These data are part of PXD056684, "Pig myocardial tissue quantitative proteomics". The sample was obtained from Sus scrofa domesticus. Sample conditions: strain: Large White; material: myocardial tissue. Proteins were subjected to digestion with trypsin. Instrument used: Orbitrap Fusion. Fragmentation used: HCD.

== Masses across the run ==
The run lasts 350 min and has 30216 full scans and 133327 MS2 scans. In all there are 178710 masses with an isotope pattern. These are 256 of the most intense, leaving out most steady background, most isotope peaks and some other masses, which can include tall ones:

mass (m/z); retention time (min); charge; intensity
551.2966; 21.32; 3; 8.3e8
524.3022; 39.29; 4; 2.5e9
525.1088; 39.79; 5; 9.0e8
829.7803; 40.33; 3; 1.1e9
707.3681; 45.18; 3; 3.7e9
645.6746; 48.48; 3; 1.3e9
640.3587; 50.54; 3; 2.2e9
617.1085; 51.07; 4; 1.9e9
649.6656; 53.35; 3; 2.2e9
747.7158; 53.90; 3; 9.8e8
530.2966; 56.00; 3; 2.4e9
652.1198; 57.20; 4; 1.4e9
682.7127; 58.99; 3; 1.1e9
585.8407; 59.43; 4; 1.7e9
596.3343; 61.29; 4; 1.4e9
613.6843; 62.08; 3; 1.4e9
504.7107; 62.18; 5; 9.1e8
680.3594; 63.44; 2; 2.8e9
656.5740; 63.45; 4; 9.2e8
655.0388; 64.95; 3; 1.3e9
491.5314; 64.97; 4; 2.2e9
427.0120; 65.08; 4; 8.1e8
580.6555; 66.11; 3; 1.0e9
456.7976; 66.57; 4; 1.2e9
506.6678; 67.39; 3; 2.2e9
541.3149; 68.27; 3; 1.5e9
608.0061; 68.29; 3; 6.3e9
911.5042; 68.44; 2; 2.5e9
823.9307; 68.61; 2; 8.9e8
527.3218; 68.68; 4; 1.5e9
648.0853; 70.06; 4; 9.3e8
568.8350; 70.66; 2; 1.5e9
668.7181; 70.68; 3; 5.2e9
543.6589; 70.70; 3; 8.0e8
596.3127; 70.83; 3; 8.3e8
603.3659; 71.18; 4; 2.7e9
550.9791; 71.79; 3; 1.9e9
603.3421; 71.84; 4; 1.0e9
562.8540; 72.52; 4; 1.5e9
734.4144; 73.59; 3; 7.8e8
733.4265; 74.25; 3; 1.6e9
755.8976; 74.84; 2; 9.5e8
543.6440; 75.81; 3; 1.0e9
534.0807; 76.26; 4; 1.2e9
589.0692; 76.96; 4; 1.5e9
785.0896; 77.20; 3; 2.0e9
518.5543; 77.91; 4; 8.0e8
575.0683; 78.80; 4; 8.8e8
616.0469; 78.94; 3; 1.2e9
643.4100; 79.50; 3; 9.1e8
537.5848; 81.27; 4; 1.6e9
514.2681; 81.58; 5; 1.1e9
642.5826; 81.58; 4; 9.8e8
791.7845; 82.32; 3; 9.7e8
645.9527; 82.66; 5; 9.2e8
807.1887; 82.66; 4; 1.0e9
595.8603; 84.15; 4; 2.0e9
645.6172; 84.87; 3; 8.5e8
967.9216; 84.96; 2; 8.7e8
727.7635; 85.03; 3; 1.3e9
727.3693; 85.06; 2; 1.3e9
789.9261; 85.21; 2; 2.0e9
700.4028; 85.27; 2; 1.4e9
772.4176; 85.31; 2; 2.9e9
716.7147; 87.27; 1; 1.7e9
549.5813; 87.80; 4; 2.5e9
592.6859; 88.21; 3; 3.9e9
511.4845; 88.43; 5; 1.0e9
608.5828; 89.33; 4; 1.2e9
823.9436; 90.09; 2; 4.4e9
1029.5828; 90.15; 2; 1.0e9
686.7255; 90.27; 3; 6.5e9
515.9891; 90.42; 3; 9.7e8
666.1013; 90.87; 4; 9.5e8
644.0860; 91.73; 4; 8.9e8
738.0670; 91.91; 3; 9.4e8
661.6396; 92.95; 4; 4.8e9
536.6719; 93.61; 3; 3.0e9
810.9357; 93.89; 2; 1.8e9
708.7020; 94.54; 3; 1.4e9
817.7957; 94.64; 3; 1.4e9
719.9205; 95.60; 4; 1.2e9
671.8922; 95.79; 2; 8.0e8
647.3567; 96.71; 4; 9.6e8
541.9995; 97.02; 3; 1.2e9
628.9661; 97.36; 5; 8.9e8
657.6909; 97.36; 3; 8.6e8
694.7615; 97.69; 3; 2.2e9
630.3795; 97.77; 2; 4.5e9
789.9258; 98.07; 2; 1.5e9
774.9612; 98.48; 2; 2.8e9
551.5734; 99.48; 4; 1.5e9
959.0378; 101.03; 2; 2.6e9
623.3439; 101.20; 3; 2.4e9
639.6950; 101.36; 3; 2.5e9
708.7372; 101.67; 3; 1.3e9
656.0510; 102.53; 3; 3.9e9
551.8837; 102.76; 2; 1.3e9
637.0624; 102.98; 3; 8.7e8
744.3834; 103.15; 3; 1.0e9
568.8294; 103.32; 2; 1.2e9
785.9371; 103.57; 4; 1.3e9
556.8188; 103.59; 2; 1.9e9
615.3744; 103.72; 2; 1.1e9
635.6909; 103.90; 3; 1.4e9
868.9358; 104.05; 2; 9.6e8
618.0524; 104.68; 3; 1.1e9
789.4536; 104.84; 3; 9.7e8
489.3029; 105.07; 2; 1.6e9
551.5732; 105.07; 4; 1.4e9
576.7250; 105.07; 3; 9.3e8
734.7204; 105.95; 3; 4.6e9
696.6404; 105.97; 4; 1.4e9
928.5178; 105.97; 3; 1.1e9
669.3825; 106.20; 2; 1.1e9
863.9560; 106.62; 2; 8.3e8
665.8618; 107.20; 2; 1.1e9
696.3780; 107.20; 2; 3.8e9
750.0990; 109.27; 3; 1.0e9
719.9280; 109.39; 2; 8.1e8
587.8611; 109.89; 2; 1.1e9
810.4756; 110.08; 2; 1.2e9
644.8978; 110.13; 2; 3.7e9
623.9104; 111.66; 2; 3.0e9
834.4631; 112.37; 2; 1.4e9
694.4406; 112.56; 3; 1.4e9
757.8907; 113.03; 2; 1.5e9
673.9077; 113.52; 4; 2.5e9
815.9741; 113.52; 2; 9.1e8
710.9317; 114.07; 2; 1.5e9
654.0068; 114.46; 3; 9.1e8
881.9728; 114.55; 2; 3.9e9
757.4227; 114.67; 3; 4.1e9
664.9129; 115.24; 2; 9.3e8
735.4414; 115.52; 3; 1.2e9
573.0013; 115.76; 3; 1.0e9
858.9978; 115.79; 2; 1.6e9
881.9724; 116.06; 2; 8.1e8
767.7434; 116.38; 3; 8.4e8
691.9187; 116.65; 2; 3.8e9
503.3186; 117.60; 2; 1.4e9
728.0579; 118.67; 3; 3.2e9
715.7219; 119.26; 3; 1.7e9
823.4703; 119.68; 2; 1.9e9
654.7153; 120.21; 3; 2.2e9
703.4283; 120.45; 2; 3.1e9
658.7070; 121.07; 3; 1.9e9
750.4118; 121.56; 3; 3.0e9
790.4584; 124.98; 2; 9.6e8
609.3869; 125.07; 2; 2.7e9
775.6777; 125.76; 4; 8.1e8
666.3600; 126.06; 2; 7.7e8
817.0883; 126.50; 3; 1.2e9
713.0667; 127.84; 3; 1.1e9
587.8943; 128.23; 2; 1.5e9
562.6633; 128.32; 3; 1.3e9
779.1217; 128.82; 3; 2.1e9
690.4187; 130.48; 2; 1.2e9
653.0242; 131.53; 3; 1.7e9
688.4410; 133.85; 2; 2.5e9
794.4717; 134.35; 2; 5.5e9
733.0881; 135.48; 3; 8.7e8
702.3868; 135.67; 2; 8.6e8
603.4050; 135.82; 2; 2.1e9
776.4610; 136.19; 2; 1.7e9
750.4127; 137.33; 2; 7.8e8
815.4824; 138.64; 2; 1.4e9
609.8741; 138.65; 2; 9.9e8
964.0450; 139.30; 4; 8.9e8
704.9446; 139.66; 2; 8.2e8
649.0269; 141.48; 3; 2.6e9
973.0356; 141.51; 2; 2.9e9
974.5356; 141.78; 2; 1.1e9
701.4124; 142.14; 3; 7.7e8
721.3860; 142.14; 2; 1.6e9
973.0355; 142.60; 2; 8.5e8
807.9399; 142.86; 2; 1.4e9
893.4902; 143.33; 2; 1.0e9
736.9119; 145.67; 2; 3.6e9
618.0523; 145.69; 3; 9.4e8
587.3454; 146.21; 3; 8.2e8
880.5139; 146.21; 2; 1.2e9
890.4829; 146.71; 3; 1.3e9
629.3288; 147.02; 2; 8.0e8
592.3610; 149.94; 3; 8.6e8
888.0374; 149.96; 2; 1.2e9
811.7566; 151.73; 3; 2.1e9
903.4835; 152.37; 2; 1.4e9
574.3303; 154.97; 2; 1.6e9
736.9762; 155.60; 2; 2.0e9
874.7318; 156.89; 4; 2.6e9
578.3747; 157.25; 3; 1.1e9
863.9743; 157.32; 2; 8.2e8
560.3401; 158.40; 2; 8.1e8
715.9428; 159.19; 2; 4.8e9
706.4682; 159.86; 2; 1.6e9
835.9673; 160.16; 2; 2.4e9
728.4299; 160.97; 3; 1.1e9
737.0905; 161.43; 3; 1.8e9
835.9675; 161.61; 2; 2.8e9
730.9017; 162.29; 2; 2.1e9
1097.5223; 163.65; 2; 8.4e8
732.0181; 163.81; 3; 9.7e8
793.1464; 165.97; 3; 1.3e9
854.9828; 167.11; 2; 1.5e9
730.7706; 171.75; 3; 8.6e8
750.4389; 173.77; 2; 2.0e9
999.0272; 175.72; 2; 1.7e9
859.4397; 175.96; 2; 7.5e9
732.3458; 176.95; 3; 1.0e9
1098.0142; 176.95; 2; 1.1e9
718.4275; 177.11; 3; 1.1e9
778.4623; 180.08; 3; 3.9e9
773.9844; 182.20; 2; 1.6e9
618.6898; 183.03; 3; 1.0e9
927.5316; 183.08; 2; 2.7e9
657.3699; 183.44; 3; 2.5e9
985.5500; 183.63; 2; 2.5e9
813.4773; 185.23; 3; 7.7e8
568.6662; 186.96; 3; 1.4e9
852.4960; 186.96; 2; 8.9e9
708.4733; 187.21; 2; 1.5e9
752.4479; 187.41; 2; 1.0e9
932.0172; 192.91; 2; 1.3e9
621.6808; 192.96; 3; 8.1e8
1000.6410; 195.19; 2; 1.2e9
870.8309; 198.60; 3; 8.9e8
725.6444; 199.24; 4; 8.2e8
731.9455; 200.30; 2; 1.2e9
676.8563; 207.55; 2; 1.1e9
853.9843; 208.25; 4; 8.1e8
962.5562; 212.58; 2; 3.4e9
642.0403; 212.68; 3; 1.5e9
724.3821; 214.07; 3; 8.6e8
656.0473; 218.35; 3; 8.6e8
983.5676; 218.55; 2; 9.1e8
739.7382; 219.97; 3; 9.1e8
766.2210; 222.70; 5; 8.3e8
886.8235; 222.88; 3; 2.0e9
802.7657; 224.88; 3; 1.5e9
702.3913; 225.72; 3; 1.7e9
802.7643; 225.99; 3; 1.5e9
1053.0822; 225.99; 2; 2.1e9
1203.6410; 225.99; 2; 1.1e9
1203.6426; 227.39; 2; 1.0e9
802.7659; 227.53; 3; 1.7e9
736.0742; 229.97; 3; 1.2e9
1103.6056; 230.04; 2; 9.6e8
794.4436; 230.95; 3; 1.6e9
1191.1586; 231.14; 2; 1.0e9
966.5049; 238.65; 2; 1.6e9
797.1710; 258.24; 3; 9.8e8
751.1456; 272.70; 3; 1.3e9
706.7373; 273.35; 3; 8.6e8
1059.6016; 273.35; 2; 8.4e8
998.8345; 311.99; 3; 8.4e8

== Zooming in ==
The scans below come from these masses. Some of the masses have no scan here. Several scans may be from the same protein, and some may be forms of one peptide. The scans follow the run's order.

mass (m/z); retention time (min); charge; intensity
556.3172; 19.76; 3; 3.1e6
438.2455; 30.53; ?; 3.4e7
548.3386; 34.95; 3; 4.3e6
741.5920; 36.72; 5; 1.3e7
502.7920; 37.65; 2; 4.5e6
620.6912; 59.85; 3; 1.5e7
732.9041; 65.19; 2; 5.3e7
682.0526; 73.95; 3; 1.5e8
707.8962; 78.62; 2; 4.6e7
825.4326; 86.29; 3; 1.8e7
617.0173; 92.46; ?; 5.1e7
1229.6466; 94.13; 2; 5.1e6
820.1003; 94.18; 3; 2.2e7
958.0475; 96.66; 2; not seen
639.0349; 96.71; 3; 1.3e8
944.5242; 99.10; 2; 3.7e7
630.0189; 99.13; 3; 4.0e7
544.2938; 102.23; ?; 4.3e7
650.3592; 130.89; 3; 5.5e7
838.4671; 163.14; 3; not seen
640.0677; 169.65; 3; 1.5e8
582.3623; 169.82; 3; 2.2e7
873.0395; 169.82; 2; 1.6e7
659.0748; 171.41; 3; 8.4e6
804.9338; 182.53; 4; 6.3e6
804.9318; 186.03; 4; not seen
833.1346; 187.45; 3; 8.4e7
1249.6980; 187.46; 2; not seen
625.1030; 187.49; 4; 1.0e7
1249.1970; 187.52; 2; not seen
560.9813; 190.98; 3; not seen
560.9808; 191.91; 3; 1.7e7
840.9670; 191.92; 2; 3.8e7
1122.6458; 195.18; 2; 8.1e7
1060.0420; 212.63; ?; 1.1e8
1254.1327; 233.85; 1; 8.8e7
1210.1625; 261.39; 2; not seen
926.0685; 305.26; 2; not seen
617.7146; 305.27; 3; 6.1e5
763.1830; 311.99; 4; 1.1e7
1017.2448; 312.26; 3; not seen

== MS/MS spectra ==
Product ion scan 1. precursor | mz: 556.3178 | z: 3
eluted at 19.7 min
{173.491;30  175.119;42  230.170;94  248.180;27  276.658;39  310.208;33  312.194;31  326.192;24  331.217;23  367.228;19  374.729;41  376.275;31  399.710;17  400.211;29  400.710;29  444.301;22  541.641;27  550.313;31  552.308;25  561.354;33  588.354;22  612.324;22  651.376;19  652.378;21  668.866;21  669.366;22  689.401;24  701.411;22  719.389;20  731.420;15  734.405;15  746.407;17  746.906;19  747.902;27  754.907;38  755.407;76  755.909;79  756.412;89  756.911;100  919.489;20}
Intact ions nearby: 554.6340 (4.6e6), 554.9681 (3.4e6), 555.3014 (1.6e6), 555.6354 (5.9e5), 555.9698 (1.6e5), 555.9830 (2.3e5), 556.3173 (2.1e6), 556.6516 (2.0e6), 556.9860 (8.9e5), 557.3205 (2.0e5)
Sequences that fit:
1. [+229.1629]-TLSGTTEESK[+229.1629]R (0.99)
Source protein: Collagen alpha-3(VI) chain (A0A8D1GXN3)
Peaks accounted for:
- tag ion, 230.170
- y1, 175.119
- y4++, 374.729
- y3++, 310.208
- precursor-H2O+++, 550.313
- b5, 689.401
- b1, 331.217
- y10++ 13C, 669.366
- y9++, 612.324
- b4, 588.354
- b2, 444.301
- y10++, 668.866
- b7, 919.489
- y4-NH3, 731.420

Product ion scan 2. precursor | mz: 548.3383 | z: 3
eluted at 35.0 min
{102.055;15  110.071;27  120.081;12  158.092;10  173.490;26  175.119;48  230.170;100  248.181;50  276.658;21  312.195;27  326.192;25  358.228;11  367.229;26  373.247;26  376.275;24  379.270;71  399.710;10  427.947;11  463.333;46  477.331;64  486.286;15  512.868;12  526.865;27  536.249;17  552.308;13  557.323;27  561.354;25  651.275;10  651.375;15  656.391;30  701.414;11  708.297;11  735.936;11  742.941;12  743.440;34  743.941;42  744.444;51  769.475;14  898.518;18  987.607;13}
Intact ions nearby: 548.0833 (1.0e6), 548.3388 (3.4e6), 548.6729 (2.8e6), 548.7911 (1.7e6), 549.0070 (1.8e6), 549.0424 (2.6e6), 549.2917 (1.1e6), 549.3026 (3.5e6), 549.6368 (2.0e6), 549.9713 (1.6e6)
Sequences that fit:
1. [+229.1629]-QQAVIEVNK[+229.1629]R (0.99)
Source protein: Collagen alpha-3(VI) chain (A0A8D1GXN3)
Peaks accounted for:
- tag ion, 230.170
- y1, 175.119
- b4, 656.391
- b3, 557.323
- y4++, 373.247
- b6, 898.518
- b2, 486.286
- immonium E, 102.055
- b5, 769.475
- y6, 987.607
- b1, 358.228
- y1-NH3, 158.092

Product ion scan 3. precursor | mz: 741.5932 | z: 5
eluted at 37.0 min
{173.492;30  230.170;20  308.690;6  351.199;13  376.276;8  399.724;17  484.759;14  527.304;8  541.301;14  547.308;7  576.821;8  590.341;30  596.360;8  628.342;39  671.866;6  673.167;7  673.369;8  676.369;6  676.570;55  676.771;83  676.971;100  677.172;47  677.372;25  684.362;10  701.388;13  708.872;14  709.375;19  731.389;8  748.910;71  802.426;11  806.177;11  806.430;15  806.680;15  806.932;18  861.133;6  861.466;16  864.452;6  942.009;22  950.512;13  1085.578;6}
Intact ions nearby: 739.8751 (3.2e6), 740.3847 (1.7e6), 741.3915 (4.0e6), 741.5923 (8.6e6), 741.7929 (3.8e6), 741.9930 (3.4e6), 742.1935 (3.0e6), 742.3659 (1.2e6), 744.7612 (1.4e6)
Sequences that fit: unidentified

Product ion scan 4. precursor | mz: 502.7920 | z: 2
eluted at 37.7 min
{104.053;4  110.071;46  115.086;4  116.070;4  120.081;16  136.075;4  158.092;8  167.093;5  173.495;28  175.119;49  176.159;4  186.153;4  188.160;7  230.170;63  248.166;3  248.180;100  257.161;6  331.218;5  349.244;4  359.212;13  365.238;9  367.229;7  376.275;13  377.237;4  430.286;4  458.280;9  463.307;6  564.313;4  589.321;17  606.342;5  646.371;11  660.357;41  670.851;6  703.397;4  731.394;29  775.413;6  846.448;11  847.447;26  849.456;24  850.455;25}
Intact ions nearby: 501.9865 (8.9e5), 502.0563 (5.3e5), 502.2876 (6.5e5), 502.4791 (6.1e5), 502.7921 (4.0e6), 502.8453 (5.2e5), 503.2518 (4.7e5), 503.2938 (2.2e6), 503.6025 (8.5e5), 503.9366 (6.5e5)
Sequences that fit:
1. [+229.1629]-EVMAAVR (0.85)
2. anything else (0.15)
Source protein: Collagen alpha-3(VI) chain (A0A8D1GXN3)
Peaks accounted for:
- tag ion, 230.170
- y1, 175.119
- b4, 660.357
- b5, 731.394
- b3, 589.321
- b1, 359.212
- y6, 646.371
- b2, 458.280
- y1-NH3, 158.092
- y2-NH3, 257.161
- a1, 331.218
- a2, 430.286
- a5, 703.397
- immonium M, 104.053

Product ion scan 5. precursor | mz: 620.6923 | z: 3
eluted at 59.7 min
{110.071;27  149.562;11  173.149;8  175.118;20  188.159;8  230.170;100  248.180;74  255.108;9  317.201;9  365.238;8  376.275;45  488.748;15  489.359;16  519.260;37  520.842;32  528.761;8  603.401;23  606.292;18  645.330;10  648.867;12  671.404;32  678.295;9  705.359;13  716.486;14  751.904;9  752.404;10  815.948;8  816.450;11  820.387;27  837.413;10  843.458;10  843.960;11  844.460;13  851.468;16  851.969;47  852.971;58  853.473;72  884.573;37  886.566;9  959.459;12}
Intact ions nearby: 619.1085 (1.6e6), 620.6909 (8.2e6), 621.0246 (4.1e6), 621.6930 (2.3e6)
Sequences that fit:
1. [+229.1629]-SSDSVDRPALNLK[+229.1629] (0.99)
Source protein: Collagen alpha-3(VI) chain (A0A8D1GXN3)
Peaks accounted for:
- tag ion, 230.170
- y1, 376.275
- y6, 884.573
- b3, 519.260
- y7++, 520.842
- y10++, 671.404
- b6, 820.387
- y3, 603.401
- b4, 606.292
- y2, 489.359
- b7++, 488.748
- y4, 716.486
- b5, 705.359
- b7-NH3, 959.459
- b1, 317.201
- b8-NH3++, 528.761

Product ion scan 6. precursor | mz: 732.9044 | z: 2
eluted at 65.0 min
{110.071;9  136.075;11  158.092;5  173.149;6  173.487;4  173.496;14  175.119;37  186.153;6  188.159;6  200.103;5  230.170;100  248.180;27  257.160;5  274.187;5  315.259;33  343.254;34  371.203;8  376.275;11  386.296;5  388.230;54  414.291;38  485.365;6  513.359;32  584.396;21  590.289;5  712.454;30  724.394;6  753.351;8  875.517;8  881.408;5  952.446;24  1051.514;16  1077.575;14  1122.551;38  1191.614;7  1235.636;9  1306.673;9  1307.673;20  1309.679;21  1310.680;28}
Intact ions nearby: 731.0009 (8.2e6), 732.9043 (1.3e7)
Sequences that fit:
1. [+229.1629]-IAVAQYSDNVR (0.99)
Source protein: Collagen alpha-3(VI) chain (A0A8D1GXN3)
Peaks accounted for:
- tag ion, 230.170
- y3, 388.230
- y10, 1122.551
- b2, 414.291
- y1, 175.119
- b1, 343.254
- a1, 315.259
- b3, 513.359
- b5, 712.454
- y8, 952.446
- b4, 584.396
- y9, 1051.514
- b8, 1077.575
- immonium Y, 136.075
- b6, 875.517
- y3-NH3, 371.203
- y6, 753.351
- b9, 1191.614
- a3, 485.365
- precursor-NH3++, 724.394
- y1-NH3, 158.092
- y2, 274.187
- a2, 386.296
- y2-NH3, 257.160
- y7, 881.408
- int(AQ), 200.103
- y5, 590.289

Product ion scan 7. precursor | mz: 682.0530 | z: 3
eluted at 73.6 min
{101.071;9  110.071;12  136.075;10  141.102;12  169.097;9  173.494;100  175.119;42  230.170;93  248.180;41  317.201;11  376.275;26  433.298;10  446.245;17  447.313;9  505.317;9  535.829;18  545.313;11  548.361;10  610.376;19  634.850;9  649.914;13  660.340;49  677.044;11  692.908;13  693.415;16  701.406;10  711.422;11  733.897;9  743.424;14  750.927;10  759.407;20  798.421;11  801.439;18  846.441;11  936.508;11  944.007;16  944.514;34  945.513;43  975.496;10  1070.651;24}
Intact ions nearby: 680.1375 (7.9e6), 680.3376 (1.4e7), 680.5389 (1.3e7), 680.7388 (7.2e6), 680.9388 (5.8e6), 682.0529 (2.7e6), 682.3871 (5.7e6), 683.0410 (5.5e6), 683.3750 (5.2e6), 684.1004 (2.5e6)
Sequences that fit:
1. [+229.1629]-SLDDVSQPAQELK[+229.1629]R (0.99)
Source protein: Collagen alpha-3(VI) chain (A0A8D1GXN3)
Peaks accounted for:
- tag ion, 230.170
- b4, 660.340
- y1, 175.119
- y7, 1070.651
- b5, 759.407
- y7++, 535.829
- y10++ 13C, 693.415
- y10++, 692.908
- b1, 317.201
- b6, 846.441
- b3, 545.313
- immonium Q, 101.071

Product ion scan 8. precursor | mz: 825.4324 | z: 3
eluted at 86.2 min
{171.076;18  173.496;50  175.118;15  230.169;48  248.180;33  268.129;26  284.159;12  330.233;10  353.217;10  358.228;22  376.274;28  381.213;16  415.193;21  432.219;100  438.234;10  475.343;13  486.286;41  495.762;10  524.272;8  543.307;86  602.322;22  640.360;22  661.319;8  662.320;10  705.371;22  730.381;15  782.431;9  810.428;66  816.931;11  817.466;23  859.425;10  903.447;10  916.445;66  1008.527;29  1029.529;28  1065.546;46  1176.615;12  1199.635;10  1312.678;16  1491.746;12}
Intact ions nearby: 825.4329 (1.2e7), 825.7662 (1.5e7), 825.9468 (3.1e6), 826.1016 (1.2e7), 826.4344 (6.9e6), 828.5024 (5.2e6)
Sequences that fit:
1. [+229.1629]-GAQGPP[+15.9949]GPTGPP[+15.9949]GLIGEQGIP[+15.9949]GSR (0.70)
2. anything else (0.30)
Source protein: a variant or close relative of Collagen alpha-3(VI) chain (A0A8D1GXN3), if the peptide is right
Peaks accounted for:
- y4, 432.219
- b4, 543.307
- b7, 810.428
- y9, 916.445
- tag ion, 230.169
- b10, 1065.546
- b3, 486.286
- b9, 1008.527
- y10, 1029.529
- int(GPP[+15.9949]), 268.129
- b2, 358.228
- b5, 640.360
- y6, 602.322
- y14++, 705.371
- y4-NH3, 415.193
- int(P[+15.9949]G), 171.076
- y13, 1312.678
- int(PP[+15.9949]GL), 381.213
- y7, 730.381
- y1, 175.118
- int(P[+15.9949]GL), 284.159
- y12, 1199.635
- y8, 859.425
- a2, 330.233
- a7, 782.431

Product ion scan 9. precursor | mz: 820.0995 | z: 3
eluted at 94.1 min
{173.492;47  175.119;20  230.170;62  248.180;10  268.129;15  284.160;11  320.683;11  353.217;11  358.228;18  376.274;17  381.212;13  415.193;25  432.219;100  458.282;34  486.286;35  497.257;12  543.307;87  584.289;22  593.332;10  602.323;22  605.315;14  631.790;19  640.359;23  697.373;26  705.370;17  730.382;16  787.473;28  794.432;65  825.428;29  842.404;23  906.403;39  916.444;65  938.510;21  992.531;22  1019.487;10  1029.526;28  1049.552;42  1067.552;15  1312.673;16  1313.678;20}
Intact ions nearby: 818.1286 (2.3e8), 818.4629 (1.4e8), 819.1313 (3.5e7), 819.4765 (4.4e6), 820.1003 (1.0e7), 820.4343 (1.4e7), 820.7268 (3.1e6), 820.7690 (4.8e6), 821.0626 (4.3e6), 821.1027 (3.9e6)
Sequences that fit:
1. [+229.1629]-GAQGPPGPTGPP[+15.9949]GLIGEQGIP[+15.9949]GSR (0.70)
2. anything else (0.30)
Source protein: a variant or close relative of Collagen alpha-3(VI) chain (A0A8D1GXN3), if the peptide is right
Peaks accounted for:
- y4, 432.219
- b4, 543.307
- y9, 916.444
- b7, 794.432
- tag ion, 230.170
- b10, 1049.552
- b3, 486.286
- y10, 1029.526
- y4-NH3, 415.193
- b5, 640.359
- y8-NH3, 842.404
- b9, 992.531
- y6, 602.323
- y1, 175.119
- y13 13C, 1313.678
- b2, 358.228
- y14++, 705.370
- y7, 730.382
- y13, 1312.673
- int(GPP[+15.9949]), 268.129
- int(PP[+15.9949]GL), 381.212
- int(P[+15.9949]GL), 284.160

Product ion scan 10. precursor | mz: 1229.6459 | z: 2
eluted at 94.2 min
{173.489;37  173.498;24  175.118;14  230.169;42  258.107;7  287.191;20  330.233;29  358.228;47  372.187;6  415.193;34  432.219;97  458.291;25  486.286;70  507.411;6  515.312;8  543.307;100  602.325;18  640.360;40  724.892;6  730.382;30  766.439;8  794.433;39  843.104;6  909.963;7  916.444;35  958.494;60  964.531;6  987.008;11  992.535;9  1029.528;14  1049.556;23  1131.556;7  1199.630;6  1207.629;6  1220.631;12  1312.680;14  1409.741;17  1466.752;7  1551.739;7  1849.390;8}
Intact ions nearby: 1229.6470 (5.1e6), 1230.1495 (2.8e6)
Sequences that fit:
1. [+229.1629]-GAQGPPGPTGPP[+15.9949]GLIGEQGIP[+15.9949]GSR (0.75)
2. anything else (0.25)
Source protein: a variant or close relative of Collagen alpha-3(VI) chain (A0A8D1GXN3), if the peptide is right
Peaks accounted for:
- b4, 543.307
- y4, 432.219
- b3, 486.286
- y20++, 958.494
- b2, 358.228
- tag ion, 230.169
- b5, 640.360
- b7, 794.433
- y9, 916.444
- y4-NH3, 415.193
- y7, 730.382
- a2, 330.233
- a3, 458.291
- b10, 1049.556
- b1, 287.191
- y6, 602.325
- y14, 1409.741
- y10, 1029.528
- y13, 1312.680
- y1, 175.118
- precursor-H2O++, 1220.631
- y21++, 987.008
- b9, 992.535
- a4, 515.312
- a7, 766.439
- y19++, 909.963
- int(EQ), 258.107
- y15, 1466.752
- y12, 1199.630

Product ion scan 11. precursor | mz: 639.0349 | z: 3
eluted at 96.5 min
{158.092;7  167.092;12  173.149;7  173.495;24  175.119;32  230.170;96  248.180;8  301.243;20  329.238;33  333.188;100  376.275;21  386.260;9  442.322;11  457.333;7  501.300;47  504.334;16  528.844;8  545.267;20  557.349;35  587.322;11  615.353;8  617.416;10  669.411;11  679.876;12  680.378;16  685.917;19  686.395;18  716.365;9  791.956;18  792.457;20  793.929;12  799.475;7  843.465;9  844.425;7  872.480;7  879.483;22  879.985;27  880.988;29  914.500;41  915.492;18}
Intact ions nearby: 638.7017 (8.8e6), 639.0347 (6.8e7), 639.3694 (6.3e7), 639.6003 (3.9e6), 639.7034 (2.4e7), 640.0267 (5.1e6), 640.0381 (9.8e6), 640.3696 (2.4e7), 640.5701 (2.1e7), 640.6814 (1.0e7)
Sequences that fit:
1. [+229.1629]-VIDELDVK[+229.1629]PDGTR (0.99)
Source protein: Collagen alpha-3(VI) chain (A0A8D1GXN3)
Peaks accounted for:
- y3, 333.188
- tag ion, 230.170
- y7++, 501.300
- b6, 914.500
- b3, 557.349
- b1, 329.238
- y1, 175.119
- y5, 545.267
- a1, 301.243
- b10++ 13C, 792.457
- b8++, 685.917
- b4, 686.395
- b10++, 791.956
- y10++ 13C, 680.378
- y10++, 679.876
- y12++, 793.929
- b2, 442.322
- int(DVK[+229.1629]P), 669.411
- y9++, 615.353
- y1-NH3, 158.092
- b5, 799.475
- int(VK[+229.1629]), 457.333

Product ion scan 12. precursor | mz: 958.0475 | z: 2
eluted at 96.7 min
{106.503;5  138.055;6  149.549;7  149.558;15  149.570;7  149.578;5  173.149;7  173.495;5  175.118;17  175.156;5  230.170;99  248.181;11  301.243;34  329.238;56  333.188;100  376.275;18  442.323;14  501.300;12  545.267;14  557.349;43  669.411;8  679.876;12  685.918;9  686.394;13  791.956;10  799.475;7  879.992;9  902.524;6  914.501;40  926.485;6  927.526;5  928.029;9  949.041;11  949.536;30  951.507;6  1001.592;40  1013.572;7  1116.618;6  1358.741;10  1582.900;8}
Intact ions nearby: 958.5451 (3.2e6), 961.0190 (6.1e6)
The same neutral mass as scan 11, in a different charge state and at about the same time. Shared peaks include scan 11's b6, b8++, b10++, y1, y3, y5, y7++ and y10++.
Sequences that fit:
1. [+229.1629]-VIDELDVK[+229.1629]PDGTR (0.99)
Source protein: Collagen alpha-3(VI) chain (A0A8D1GXN3)
Peaks accounted for:
- y3, 333.188
- tag ion, 230.170
- b1, 329.238
- b3, 557.349
- y7, 1001.592
- b6, 914.501
- a1, 301.243
- precursor-NH3++, 949.536
- y1, 175.118
- y5, 545.267
- b2, 442.323
- b4, 686.394
- y10++, 679.876
- y7++, 501.300
- precursor-H2O++, 949.041
- y10, 1358.741
- b10++, 791.956
- b8++, 685.918
- b10, 1582.900
- int(DVK[+229.1629]P), 669.411
- b7, 1013.572
- b5, 799.475
- y8, 1116.618
- y6, 902.524

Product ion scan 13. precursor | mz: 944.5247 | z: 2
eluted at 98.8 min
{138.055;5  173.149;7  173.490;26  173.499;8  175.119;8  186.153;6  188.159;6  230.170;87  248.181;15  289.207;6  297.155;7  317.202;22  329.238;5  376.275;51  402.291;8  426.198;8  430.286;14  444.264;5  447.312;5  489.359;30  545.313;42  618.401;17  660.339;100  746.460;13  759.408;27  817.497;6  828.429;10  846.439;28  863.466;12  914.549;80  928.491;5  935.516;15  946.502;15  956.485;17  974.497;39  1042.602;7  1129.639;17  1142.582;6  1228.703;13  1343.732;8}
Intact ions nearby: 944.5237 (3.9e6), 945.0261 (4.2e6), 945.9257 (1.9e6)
Relative to scan 7, the neutral mass is about 156.10 Da lighter. Recurring here: that scan's b1, b3, b4, b5 and b6. Shifted by that mass: scan 7's y7 to 914.549 (y6 here).
Sequences that fit:
1. [+229.1629]-SLDDVSQPAQELK[+229.1629] (0.99)
Source protein: Collagen alpha-3(VI) chain (A0A8D1GXN3)
Peaks accounted for:
- b4, 660.339
- tag ion, 230.170
- y6, 914.549
- y1, 376.275
- b3, 545.313
- b7, 974.497
- y2, 489.359
- b6, 846.439
- b5, 759.408
- b1, 317.202
- b7-H2O, 956.485
- y8, 1129.639
- y3, 618.401
- precursor-H2O++, 935.516
- a7, 946.502
- b2, 430.286
- y9, 1228.703
- y4, 746.460
- b6-H2O, 828.429
- a2, 402.291
- int(PAQE), 426.198
- y10, 1343.732
- int(QPA), 297.155
- y7, 1042.602
- b9, 1142.582
- a1, 289.207
- y5, 817.497

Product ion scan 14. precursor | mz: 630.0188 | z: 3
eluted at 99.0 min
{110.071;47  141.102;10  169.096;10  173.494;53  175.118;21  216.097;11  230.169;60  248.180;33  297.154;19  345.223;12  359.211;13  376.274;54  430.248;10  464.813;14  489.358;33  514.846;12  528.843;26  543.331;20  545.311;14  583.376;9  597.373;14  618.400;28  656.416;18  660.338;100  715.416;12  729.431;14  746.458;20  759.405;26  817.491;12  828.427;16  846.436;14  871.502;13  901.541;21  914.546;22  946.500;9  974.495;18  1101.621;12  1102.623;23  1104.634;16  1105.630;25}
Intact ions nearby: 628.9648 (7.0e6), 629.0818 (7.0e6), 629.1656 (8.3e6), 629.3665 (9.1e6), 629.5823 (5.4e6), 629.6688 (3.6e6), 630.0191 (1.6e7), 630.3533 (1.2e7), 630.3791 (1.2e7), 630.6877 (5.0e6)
The same neutral mass as scan 13, in a different charge state and at about the same time. Recurring here: scan 13's b6, b7, y1, y2, y3, y4, y5 and y6.
Sequences that fit:
1. [+229.1629]-SLDDVSQPAQELK[+229.1629] (0.99)
Source protein: Collagen alpha-3(VI) chain (A0A8D1GXN3)
Peaks accounted for:
- b4, 660.338
- tag ion, 230.169
- y1, 376.274
- y2, 489.358
- y3, 618.400
- b5, 759.405
- y6, 914.546
- y4, 746.458
- int(QPA), 297.154
- b7, 974.495
- b6-H2O, 828.427
- b6, 846.436
- b3, 545.311
- y4-NH3, 729.431
- y5, 817.491
- int(SQ), 216.097
- int(PA-CO), 141.102
- int(PA), 169.096
- a7, 946.500
Another precursor seems to contribute: [+229.1629]-EALISQLTR [z=2] - y1 175.118, b2 430.248, b3 543.331, b4 656.416, b6 871.502, y8 901.541

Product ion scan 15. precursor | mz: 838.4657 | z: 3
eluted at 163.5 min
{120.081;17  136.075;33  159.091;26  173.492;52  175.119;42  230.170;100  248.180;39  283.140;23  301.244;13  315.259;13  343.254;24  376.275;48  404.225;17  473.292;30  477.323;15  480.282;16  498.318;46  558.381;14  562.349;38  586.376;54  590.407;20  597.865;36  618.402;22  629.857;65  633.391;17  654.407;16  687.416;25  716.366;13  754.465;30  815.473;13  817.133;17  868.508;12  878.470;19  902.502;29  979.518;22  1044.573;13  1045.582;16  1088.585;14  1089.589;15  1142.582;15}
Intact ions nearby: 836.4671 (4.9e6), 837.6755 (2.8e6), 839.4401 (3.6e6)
Sequences that fit:
1. [+229.1629]-M[+15.9949]K[+229.1629]PLDGAALYTGSALEFVR (0.90)
Source protein: Collagen alpha-3(VI) chain (A0A8D1GXN3)
Peaks accounted for:
- tag ion, 230.170
- b8++, 629.857
- y1, 175.119
- immonium Y, 136.075
- y9, 979.518
- y8, 878.470
- y3-NH3, 404.225
- immonium F, 120.081
- precursor-CH4SO+++, 817.133
- y10, 1142.582

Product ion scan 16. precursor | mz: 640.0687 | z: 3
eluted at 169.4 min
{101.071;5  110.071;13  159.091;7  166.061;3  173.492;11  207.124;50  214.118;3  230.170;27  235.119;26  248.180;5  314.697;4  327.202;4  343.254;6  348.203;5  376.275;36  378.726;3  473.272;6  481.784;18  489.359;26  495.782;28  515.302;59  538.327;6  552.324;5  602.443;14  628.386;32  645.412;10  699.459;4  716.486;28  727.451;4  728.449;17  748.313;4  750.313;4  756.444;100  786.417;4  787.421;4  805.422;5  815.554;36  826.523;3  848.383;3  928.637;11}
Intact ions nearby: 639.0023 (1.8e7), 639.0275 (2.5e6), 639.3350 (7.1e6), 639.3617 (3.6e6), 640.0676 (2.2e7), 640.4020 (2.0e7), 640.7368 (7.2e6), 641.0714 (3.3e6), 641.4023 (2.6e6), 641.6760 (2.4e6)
Sequences that fit:
1. [+229.1629]-IGDLQPHIVNLLK[+229.1629] (0.99)
Source protein: Collagen alpha-3(VI) chain (A0A8D1GXN3)
Peaks accounted for:
- b5, 756.444
- b3, 515.302
- int(PH-CO), 207.124
- y5, 815.554
- y1, 376.275
- b4, 628.386
- y4, 716.486
- b7++, 495.782
- tag ion, 230.170
- int(PH), 235.119
- y2, 489.359
- a5, 728.449
- y3, 602.443
- immonium H, 110.071
- y6, 928.637
- b1, 343.254
- b8++, 552.324
- int(PHI), 348.203
- immonium Q, 101.071
- int(IVN), 327.202
- y4-NH3, 699.459
- int(VN), 214.118

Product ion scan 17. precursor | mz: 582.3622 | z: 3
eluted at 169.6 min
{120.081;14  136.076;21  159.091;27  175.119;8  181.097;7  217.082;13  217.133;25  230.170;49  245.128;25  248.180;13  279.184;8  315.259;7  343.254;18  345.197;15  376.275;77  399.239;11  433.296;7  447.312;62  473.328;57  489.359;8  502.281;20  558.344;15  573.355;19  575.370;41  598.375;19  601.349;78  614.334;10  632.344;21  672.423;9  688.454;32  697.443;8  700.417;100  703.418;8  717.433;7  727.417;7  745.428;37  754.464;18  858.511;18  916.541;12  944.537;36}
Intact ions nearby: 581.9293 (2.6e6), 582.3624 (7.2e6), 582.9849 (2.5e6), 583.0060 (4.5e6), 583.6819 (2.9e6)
Sequences that fit:
1. [+229.1629]-QSGVVPFILQAK[+229.1629] (0.99)
Source protein: Collagen alpha-3(VI) chain (A0A8D1GXN3)
Peaks accounted for:
- b5, 700.417
- b4, 601.349
- y1, 376.275
- y2, 447.312
- tag ion, 230.170
- y3, 575.370
- b7, 944.537
- y4, 688.454
- int(PF-CO), 217.133
- int(PF), 245.128
- b3, 502.281
- a4, 573.355
- y3-NH3, 558.344
- immonium F, 120.081
- a7, 916.541
- a5, 672.423

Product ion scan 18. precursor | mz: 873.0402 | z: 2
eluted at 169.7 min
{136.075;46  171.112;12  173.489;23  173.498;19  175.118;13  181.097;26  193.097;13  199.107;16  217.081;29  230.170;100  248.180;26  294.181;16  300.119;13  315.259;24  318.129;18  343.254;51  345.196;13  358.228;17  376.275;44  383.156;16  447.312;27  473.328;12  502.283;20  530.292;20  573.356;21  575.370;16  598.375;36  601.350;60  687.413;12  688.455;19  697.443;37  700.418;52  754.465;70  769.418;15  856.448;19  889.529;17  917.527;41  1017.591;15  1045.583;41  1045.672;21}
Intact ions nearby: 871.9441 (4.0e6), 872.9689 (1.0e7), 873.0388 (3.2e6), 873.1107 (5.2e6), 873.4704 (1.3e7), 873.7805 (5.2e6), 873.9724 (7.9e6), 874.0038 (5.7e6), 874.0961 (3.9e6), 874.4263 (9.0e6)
The same neutral mass as scan 17, at another charge and at about the same time. The peaks in common include that scan's b3, b4, b5, y1, y2, y3 and y4.
Sequences that fit:
1. [+229.1629]-QSGVVPFILQAK[+229.1629] (0.99)
Source protein: Collagen alpha-3(VI) chain (A0A8D1GXN3)
Peaks accounted for:
- tag ion, 230.170
- b4, 601.350
- b5, 700.418
- y1, 376.275
- y2, 447.312
- a4, 573.356
- b3, 502.283
- y4, 688.455
- b1, 358.228
- y3, 575.370

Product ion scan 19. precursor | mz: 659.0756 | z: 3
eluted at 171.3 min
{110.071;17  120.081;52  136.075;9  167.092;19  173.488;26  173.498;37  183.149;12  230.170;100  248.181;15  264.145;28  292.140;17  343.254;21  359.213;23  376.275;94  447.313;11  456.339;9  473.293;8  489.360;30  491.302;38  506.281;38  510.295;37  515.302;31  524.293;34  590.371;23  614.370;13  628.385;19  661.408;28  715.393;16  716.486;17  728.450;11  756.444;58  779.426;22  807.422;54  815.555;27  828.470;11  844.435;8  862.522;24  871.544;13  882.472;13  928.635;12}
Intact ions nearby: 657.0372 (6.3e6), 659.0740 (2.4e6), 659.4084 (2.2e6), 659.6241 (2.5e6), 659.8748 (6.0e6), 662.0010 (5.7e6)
Against scan 16, this peptide measures about 57.02 Da heavier. The peaks in common include scan 16's b3, b4, b5, y1, y2, y4, y5 and y6. Moved by the same mass, divided by the ion's charge: that scan's b7++ to 524.293.
Sequences that fit:
1. [+229.1629]-IGDLQPH[+57.0215]IVNLLK[+229.1629] (0.75)
2. anything else (0.25)
Source protein: Collagen alpha-3(VI) chain (A0A8D1GXN3), if the peptide is right
Peaks accounted for:
- tag ion, 230.170
- y1, 376.275
- b5, 756.444
- b7++, 524.293
- b3, 515.302
- y2, 489.360
- y5, 815.555
- b1, 343.254
- b4, 628.385
- y4, 716.486
- immonium H, 110.071
- y6, 928.635
- a5, 728.450

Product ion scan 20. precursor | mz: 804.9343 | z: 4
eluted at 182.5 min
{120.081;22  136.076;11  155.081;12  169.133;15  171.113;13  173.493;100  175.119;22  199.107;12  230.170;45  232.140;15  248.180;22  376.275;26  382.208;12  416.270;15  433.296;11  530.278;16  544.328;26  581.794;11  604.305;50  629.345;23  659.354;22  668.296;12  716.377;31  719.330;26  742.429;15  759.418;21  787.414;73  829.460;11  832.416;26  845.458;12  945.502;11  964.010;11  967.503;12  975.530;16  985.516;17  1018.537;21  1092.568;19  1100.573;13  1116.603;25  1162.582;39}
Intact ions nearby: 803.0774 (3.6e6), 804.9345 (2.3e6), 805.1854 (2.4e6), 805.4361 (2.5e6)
Sequences that fit:
1. [+229.1629]-SVQN[+0.9840]GAPTPVSGEK[+229.1629]DVVFLIDGSEGVR (0.99)
Source protein: Collagen alpha-3(VI) chain (A0A8D1GXN3)
Peaks accounted for:
- b6, 787.414
- y6, 604.305
- tag ion, 230.170
- b5, 716.377
- y8, 832.416
- b3, 544.328
- y7, 719.330
- y19++, 1116.603
- immonium F, 120.081
- y1, 175.119
- b4, 659.354
- a6, 759.418
- y17++, 1018.537
- y10, 1092.568
- b8, 985.516
- b2, 416.270
- int(PT-CO), 171.113
- int(PT), 199.107
- y26+++, 967.503
- b15++, 964.010
- y9, 945.502

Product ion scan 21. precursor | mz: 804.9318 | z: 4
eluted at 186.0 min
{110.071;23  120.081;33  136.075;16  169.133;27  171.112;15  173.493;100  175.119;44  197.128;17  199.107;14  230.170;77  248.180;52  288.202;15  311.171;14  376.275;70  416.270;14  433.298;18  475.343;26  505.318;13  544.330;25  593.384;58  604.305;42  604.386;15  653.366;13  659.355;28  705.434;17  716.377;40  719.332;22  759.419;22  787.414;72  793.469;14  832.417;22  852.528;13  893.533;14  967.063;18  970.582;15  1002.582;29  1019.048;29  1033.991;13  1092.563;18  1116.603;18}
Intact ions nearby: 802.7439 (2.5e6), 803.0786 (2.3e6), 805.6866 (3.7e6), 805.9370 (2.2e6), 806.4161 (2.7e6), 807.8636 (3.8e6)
Same precursor as scan 20, but 4 min later. Shared peaks include scan 20's b5, b6, y1, y6, y7, y8, y10 and y19++.
Sequences that fit:
1. [+229.1629]-SVQN[+0.9840]GAPTPVSGEK[+229.1629]DVVFLIDGSEGVR (0.90)
Source protein: Collagen alpha-3(VI) chain (A0A8D1GXN3)
Peaks accounted for:
- tag ion, 230.170
- b6, 787.414
- y1, 175.119
- y6, 604.305
- b5, 716.377
- immonium F, 120.081
- b4, 659.355
- b3, 544.330
- y7, 719.332
- y8, 832.417
- a6, 759.419
- y10, 1092.563
- y19++, 1116.603
- b2, 416.270

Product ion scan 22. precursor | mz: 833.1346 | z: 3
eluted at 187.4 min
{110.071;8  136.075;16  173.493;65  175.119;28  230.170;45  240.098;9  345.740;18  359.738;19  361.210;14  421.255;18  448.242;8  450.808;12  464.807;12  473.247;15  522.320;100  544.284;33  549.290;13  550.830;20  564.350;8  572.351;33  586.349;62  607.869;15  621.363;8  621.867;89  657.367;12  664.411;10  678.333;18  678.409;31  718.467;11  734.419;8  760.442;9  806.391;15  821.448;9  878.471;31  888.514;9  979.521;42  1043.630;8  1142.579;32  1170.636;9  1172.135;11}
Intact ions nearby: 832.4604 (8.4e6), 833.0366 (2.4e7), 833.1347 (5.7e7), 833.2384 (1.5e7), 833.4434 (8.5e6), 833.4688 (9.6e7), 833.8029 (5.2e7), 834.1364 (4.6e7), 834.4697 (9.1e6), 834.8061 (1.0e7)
Against scan 15, the neutral mass is about 15.99 Da lighter. The peaks in common include that scan's y1, y8, y9 and y10. Shifted by that mass, divided by the ion's charge: that scan's b8++ to 621.867.
Sequences that fit:
1. [+229.1629]-MK[+229.1629]PLDGAALYTGSALEFVR (0.99)
Source protein: Collagen alpha-3(VI) chain (A0A8D1GXN3)
Peaks accounted for:
- b5++, 522.320
- b8++, 621.867
- b7++, 586.349
- tag ion, 230.170
- y9, 979.521
- y10, 1142.579
- b9++, 678.409
- y8, 878.471
- y1, 175.119
- b6++, 550.830
- b2++, 359.738
- y3, 421.255
- immonium Y, 136.075
- b1, 361.210
- b4++, 464.807
- b2, 718.467
- y7, 821.448
- b5, 1043.630
- y6, 734.419

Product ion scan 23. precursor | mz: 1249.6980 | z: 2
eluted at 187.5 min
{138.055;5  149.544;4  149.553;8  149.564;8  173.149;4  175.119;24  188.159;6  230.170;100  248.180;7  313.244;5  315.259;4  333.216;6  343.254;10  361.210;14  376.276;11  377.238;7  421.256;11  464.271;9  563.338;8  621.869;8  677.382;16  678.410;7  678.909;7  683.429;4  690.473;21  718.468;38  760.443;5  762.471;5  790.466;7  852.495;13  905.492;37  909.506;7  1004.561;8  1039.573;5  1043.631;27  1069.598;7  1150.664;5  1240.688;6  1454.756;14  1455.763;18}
Sequences that fit:
1. [+229.1629]-MK[+229.1629]PLDGAALYTGSALEFVR selected as M+1 (0.90)
Source protein: Collagen alpha-3(VI) chain (A0A8D1GXN3)
Peaks accounted for:
- tag ion, 230.170
- b2, 718.468
- b5, 1043.631
- y1, 175.119
- a2, 690.473
- y14 13C, 1455.763
- b1, 361.210
- y14, 1454.756
- y3, 421.256
- b9++ 13C, 678.909
- b9++, 678.410
- a1, 333.216
- precursor-NH3++, 1240.688
- int(K[+229.1629]PLD), 683.429

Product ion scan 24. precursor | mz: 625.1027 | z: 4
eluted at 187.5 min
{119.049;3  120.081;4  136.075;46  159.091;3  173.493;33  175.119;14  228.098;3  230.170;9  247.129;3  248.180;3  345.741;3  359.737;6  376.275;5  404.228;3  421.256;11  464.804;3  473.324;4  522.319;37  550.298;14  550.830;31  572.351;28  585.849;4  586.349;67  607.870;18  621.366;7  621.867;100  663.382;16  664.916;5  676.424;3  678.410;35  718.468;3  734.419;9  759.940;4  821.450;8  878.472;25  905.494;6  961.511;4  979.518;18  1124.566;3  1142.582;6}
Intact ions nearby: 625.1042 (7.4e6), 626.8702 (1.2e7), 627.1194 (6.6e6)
Same neutral mass as scan 22, at another charge and at about the same time. Recurring here: scan 22's b9++, y1, y3, y6, y7, y8, y9 and y10.
Sequences that fit:
1. [+229.1629]-MK[+229.1629]PLDGAALYTGSALEFVR (0.99)
Source protein: Collagen alpha-3(VI) chain (A0A8D1GXN3)
Peaks accounted for:
- b8++, 621.867
- b7++, 586.349
- immonium Y, 136.075
- b5++, 522.319
- b9++, 678.410
- b6++, 550.830
- y8, 878.472
- y9, 979.518
- y5, 663.382
- y1, 175.119
- y4, 550.298
- y3, 421.256
- y6, 734.419
- tag ion, 230.170
- y7, 821.450
- b2++, 359.737
- y10, 1142.582
- immonium F, 120.081
- b10++, 759.940
- y9-H2O, 961.511
- b2, 718.468
- b4++, 464.804
- y10-H2O, 1124.566
- y3-NH3, 404.228

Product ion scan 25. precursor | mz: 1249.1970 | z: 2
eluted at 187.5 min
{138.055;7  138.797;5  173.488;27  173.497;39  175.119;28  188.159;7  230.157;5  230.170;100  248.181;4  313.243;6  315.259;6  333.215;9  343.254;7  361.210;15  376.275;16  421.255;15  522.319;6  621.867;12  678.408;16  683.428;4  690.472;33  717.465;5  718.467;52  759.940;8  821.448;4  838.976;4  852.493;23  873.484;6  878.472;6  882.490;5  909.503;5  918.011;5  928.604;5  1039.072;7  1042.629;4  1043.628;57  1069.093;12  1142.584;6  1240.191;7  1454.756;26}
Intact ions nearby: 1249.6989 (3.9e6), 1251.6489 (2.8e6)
The same neutral mass as scan 24, in a different charge state and at about the same time. The peaks in common include that scan's b2, b9++, b10++, y1, y3, y7, y8 and y10.
Sequences that fit:
1. [+229.1629]-MK[+229.1629]PLDGAALYTGSALEFVR (0.99)
Source protein: Collagen alpha-3(VI) chain (A0A8D1GXN3)
Peaks accounted for:
- tag ion, 230.170
- b5, 1043.628
- b2, 718.467
- a2, 690.472
- y1, 175.119
- y14, 1454.756
- b9++, 678.408
- b1, 361.210
- y3, 421.255
- y18++, 1069.093
- a1, 333.215
- b10++, 759.940
- b16++, 1039.072
- precursor-H2O++, 1240.191
- y8, 878.472
- y10, 1142.584
- b13-H2O++, 873.484
- b13++, 882.490
- b4, 928.604
- b14-NH3++, 909.503
- b14++, 918.011
- y7, 821.448
- b12++, 838.976
- int(K[+229.1629]PLD), 683.428

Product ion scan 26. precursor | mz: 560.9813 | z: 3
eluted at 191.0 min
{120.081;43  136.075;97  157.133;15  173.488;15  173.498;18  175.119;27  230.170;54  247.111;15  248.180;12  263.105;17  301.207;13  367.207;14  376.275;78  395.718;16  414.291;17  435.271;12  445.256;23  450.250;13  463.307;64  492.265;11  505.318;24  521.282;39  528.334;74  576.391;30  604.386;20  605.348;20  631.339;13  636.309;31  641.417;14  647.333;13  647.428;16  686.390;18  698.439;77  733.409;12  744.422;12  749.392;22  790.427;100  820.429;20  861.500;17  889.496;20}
Sequences that fit:
1. [+229.1629]-ALNLGYALDFAQR (0.99)
Source protein: Collagen alpha-3(VI) chain (A0A8D1GXN3)
Peaks accounted for:
- immonium Y, 136.075
- b5, 698.439
- b3, 528.334
- tag ion, 230.170
- immonium F, 120.081
- y4, 521.282
- y5, 636.309
- y1, 175.119
- y6, 749.392
- y7, 820.429
- b2, 414.291
- b6, 861.500
- b4, 641.417
- b1, 301.207
Another precursor seems to contribute: [+229.1629]-DFLAGGVAAAISK[+229.1629] [z=3] - y1 376.275, y2 463.307, b2 492.265, y3 576.391, b3 605.348, y4 647.428, b5 733.409, b6 790.427, b7 889.496

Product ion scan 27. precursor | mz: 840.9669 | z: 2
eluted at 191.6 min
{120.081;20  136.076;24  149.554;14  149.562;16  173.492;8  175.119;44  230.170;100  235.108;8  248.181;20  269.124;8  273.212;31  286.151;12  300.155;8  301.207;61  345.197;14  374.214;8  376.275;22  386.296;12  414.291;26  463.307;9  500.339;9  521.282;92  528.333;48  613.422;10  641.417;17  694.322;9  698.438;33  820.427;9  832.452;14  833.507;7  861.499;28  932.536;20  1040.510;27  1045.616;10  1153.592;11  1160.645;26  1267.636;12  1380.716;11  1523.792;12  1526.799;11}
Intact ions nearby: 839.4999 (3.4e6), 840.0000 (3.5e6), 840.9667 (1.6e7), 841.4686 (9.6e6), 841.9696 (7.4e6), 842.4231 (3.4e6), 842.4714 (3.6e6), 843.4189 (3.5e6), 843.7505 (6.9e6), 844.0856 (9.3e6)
Same neutral mass as scan 26, at another charge. Recurring here: scan 26's b2, b3, b4, b5, b6, y1, y4 and y7.
Sequences that fit:
1. [+229.1629]-ALNLGYALDFAQR (0.99)
Source protein: Collagen alpha-3(VI) chain (A0A8D1GXN3)
Peaks accounted for:
- tag ion, 230.170
- y4, 521.282
- b1, 301.207
- b3, 528.333
- y1, 175.119
- b5, 698.438
- a1, 273.212
- b6, 861.499
- y9, 1040.510
- b2, 414.291
- b9, 1160.645
- immonium Y, 136.076
- immonium F, 120.081
- b7, 932.536
- b4, 641.417
- precursor-NH3++, 832.452
- a2, 386.296
- y2-NH3, 286.151
- y11, 1267.636
- y12, 1380.716
- y10, 1153.592
- a4, 613.422
- b8, 1045.616
- y7, 820.427
- a3, 500.339
- int(YA), 235.108
- int(ALD), 300.155
- y3, 374.214
- a6, 833.507

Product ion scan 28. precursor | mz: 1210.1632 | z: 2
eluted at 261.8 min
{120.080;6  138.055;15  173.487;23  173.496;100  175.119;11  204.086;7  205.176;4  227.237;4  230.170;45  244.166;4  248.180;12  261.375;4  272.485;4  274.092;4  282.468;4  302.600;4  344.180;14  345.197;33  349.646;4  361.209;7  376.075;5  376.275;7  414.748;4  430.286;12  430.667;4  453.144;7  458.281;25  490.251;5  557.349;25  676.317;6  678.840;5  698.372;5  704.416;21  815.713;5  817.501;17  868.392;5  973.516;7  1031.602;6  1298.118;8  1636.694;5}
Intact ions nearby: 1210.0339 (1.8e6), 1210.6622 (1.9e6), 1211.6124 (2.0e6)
Sequences that fit:
1. [+229.1629]-DIVFLVDGSSALGPANFQAIR (0.90)
Source protein: Collagen alpha-3(VI) chain (A0A8D1GXN3)
Peaks accounted for:
- tag ion, 230.170
- b1, 345.197
- b3, 557.349
- b2, 458.281
- b4, 704.416
- b5, 817.501
- a2, 430.286
- y1, 175.119
- y9, 973.516
- b7, 1031.602
- immonium F, 120.080

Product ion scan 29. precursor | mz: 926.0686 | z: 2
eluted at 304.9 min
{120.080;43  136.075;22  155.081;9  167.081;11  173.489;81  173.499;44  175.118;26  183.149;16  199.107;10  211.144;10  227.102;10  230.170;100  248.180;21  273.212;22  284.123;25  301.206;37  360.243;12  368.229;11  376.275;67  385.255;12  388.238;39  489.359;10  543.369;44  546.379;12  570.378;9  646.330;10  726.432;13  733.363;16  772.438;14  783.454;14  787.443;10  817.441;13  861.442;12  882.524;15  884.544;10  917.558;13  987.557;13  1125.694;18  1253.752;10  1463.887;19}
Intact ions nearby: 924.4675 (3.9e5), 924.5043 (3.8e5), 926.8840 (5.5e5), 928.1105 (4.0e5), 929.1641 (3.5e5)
Sequences that fit:
1. [+229.1629]-ASPLQGVLSSLLAPLR (0.99)
Source protein: Collagen alpha-3(VI) chain (A0A8D1GXN3)
Peaks accounted for:
- tag ion, 230.170
- b2, 388.238
- b1, 301.206
- y1, 175.118
- a1, 273.212
- y14, 1463.887
- y11, 1125.694
- b7, 882.524
- b6, 783.454
- b5, 726.432
- precursor-NH3++, 917.558
- y3, 385.255
- a2, 360.243
- y3-NH3, 368.229
- y12, 1253.752

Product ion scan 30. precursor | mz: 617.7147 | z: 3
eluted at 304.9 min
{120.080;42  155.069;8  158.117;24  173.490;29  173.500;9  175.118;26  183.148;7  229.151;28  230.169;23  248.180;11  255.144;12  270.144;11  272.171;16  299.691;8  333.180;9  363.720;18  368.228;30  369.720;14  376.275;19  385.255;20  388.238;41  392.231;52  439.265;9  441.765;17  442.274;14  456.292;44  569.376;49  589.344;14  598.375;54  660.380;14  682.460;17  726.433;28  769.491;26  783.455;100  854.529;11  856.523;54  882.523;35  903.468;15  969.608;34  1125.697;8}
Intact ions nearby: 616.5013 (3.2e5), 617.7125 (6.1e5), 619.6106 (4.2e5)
The same neutral mass as scan 29, in a different charge state and at about the same time. Shared peaks include scan 29's b2, b5, b6, b7, y1, y3 and y11.
Sequences that fit:
1. [+229.1629]-ASPLQGVLSSLLAPLR (0.98)
Source protein: Collagen alpha-3(VI) chain (A0A8D1GXN3)
Peaks accounted for:
- b6, 783.455
- b4, 598.375
- y8, 856.523
- y5, 569.376
- y4, 456.292
- b2, 388.238
- b7, 882.523
- y9, 969.608
- y3-NH3, 368.228
- b5, 726.433
- y1, 175.118
- y7, 769.491
- tag ion, 230.169
- y3, 385.255
- y6, 682.460
- a7, 854.529
- y4-NH3, 439.265
- y11, 1125.697

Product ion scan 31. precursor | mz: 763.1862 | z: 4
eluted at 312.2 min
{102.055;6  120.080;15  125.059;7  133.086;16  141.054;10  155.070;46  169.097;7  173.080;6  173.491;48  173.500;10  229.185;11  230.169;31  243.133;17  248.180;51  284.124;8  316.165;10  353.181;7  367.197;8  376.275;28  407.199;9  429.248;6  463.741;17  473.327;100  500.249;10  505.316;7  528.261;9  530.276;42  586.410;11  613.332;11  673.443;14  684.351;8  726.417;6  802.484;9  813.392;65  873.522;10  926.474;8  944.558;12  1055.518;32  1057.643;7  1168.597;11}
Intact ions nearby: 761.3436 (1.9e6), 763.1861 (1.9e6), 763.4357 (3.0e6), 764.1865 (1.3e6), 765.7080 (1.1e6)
Sequences that fit:
1. [+229.1629]-NADPGELELIVPSPAFILAAESLPK[+229.1629] (0.99)
Source protein: Collagen alpha-3(VI) chain (A0A8D1GXN3)
Peaks accounted for:
- y2, 473.327
- b6, 813.392
- b3, 530.276
- b8, 1055.518
- tag ion, 230.169
- y1, 376.275
- int(EL), 243.133
- immonium F, 120.080
- y4, 673.443
- y7, 944.558
- y3, 586.410
- b9, 1168.597
- int(PSPAFI), 613.332
- int(PAF), 316.165
- y6, 873.522
- int(PSPAF), 500.249
- y5, 802.484
- b5, 684.351
- int(ADP), 284.124
- b7, 926.474
- int(PA), 169.097
- int(PSPA), 353.181
- y8, 1057.643
- int(PAFI), 429.248
- immonium E, 102.055

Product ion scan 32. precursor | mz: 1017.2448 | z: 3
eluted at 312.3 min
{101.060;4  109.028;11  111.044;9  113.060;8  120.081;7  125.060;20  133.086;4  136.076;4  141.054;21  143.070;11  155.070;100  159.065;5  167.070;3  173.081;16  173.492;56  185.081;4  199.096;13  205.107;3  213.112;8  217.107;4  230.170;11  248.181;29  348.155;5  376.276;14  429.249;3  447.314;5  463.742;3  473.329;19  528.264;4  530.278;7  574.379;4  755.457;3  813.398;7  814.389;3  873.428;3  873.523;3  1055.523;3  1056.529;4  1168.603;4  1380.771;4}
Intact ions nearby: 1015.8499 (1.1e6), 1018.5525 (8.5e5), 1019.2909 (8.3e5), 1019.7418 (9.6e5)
Same neutral mass as scan 31, at another charge and at about the same time. Shared peaks include that scan's b3, b6, b8, b9, y1, y2 and y6.
Sequences that fit:
1. [+229.1629]-NADPGELELIVPSPAFILAAESLPK[+229.1629] (0.90)
Source protein: Collagen alpha-3(VI) chain (A0A8D1GXN3)
Peaks accounted for:
- y2, 473.329
- y1, 376.276
- tag ion, 230.170
- b6, 813.398
- b3, 530.278
- immonium F, 120.081
- b11, 1380.771
- b8 13C, 1056.529
- b9, 1168.603
- b8, 1055.523
- y6, 873.523

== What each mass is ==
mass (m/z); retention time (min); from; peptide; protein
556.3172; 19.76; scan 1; [+229.1629]-TLSGTTEESK[+229.1629]R; Collagen alpha-3(VI) chain (A0A8D1GXN3)
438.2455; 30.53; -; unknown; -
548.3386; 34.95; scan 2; [+229.1629]-QQAVIEVNK[+229.1629]R; Collagen alpha-3(VI) chain (A0A8D1GXN3)
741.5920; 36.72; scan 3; unknown; -
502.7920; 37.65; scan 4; [+229.1629]-EVMAAVR; Collagen alpha-3(VI) chain (A0A8D1GXN3)
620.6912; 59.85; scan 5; [+229.1629]-SSDSVDRPALNLK[+229.1629]; Collagen alpha-3(VI) chain (A0A8D1GXN3)
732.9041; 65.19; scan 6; [+229.1629]-IAVAQYSDNVR; Collagen alpha-3(VI) chain (A0A8D1GXN3)
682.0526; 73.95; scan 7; [+229.1629]-SLDDVSQPAQELK[+229.1629]R; Collagen alpha-3(VI) chain (A0A8D1GXN3)
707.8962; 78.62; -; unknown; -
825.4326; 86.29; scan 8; [+229.1629]-GAQGPP[+15.9949]GPTGPP[+15.9949]GLIGEQGIP[+15.9949]GSR (uncertain); a variant or close relative of Collagen alpha-3(VI) chain (A0A8D1GXN3), if the peptide is right
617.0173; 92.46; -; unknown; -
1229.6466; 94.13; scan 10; [+229.1629]-GAQGPPGPTGPP[+15.9949]GLIGEQGIP[+15.9949]GSR (uncertain); a variant or close relative of Collagen alpha-3(VI) chain (A0A8D1GXN3), if the peptide is right
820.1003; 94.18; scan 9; [+229.1629]-GAQGPPGPTGPP[+15.9949]GLIGEQGIP[+15.9949]GSR (uncertain); a variant or close relative of Collagen alpha-3(VI) chain (A0A8D1GXN3), if the peptide is right
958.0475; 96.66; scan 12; [+229.1629]-VIDELDVK[+229.1629]PDGTR; Collagen alpha-3(VI) chain (A0A8D1GXN3)
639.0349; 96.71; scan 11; [+229.1629]-VIDELDVK[+229.1629]PDGTR; Collagen alpha-3(VI) chain (A0A8D1GXN3)
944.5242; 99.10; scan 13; [+229.1629]-SLDDVSQPAQELK[+229.1629]; Collagen alpha-3(VI) chain (A0A8D1GXN3)
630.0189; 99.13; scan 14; [+229.1629]-SLDDVSQPAQELK[+229.1629]; Collagen alpha-3(VI) chain (A0A8D1GXN3)
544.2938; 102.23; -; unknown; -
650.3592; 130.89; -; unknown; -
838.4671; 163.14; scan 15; [+229.1629]-M[+15.9949]K[+229.1629]PLDGAALYTGSALEFVR; Collagen alpha-3(VI) chain (A0A8D1GXN3)
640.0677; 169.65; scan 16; [+229.1629]-IGDLQPHIVNLLK[+229.1629]; Collagen alpha-3(VI) chain (A0A8D1GXN3)
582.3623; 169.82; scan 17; [+229.1629]-QSGVVPFILQAK[+229.1629]; Collagen alpha-3(VI) chain (A0A8D1GXN3)
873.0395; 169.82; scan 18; [+229.1629]-QSGVVPFILQAK[+229.1629]; Collagen alpha-3(VI) chain (A0A8D1GXN3)
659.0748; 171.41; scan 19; [+229.1629]-IGDLQPH[+57.0215]IVNLLK[+229.1629] (uncertain); Collagen alpha-3(VI) chain (A0A8D1GXN3), if the peptide is right
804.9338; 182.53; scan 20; [+229.1629]-SVQN[+0.9840]GAPTPVSGEK[+229.1629]DVVFLIDGSEGVR; Collagen alpha-3(VI) chain (A0A8D1GXN3)
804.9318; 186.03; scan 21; [+229.1629]-SVQN[+0.9840]GAPTPVSGEK[+229.1629]DVVFLIDGSEGVR; Collagen alpha-3(VI) chain (A0A8D1GXN3)
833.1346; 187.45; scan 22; [+229.1629]-MK[+229.1629]PLDGAALYTGSALEFVR; Collagen alpha-3(VI) chain (A0A8D1GXN3)
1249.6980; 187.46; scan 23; [+229.1629]-MK[+229.1629]PLDGAALYTGSALEFVR selected as M+1; Collagen alpha-3(VI) chain (A0A8D1GXN3)
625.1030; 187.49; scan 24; [+229.1629]-MK[+229.1629]PLDGAALYTGSALEFVR; Collagen alpha-3(VI) chain (A0A8D1GXN3)
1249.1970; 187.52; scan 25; [+229.1629]-MK[+229.1629]PLDGAALYTGSALEFVR; Collagen alpha-3(VI) chain (A0A8D1GXN3)
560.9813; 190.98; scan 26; [+229.1629]-ALNLGYALDFAQR; Collagen alpha-3(VI) chain (A0A8D1GXN3)
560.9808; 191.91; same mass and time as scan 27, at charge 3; [+229.1629]-ALNLGYALDFAQR; Collagen alpha-3(VI) chain (A0A8D1GXN3)
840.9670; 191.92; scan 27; [+229.1629]-ALNLGYALDFAQR; Collagen alpha-3(VI) chain (A0A8D1GXN3)
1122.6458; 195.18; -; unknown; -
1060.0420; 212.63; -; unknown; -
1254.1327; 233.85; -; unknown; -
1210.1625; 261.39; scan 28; [+229.1629]-DIVFLVDGSSALGPANFQAIR; Collagen alpha-3(VI) chain (A0A8D1GXN3)
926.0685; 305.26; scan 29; [+229.1629]-ASPLQGVLSSLLAPLR; Collagen alpha-3(VI) chain (A0A8D1GXN3)
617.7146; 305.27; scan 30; [+229.1629]-ASPLQGVLSSLLAPLR; Collagen alpha-3(VI) chain (A0A8D1GXN3)
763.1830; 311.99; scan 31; [+229.1629]-NADPGELELIVPSPAFILAAESLPK[+229.1629]; Collagen alpha-3(VI) chain (A0A8D1GXN3)
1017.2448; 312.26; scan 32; [+229.1629]-NADPGELELIVPSPAFILAAESLPK[+229.1629]; Collagen alpha-3(VI) chain (A0A8D1GXN3)

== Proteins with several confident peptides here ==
- Scans 1, 2, 4, 5, 6, 7, 11, 12, 13, 14, 15, 16, 17, 18, 20, 21, 22, 23, 24, 25, 26, 27, 28, 29, 30, 31 and 32: 16 peptides of Collagen alpha-3(VI) chain (A0A8D1GXN3). These scans cover residues 137-167, 209-215, 217-235, 263-276, 312-338, 364-387, 415-427 and 454-543 of its 2697 residues. Scans 8, 9, 10 and 19 may belong here too.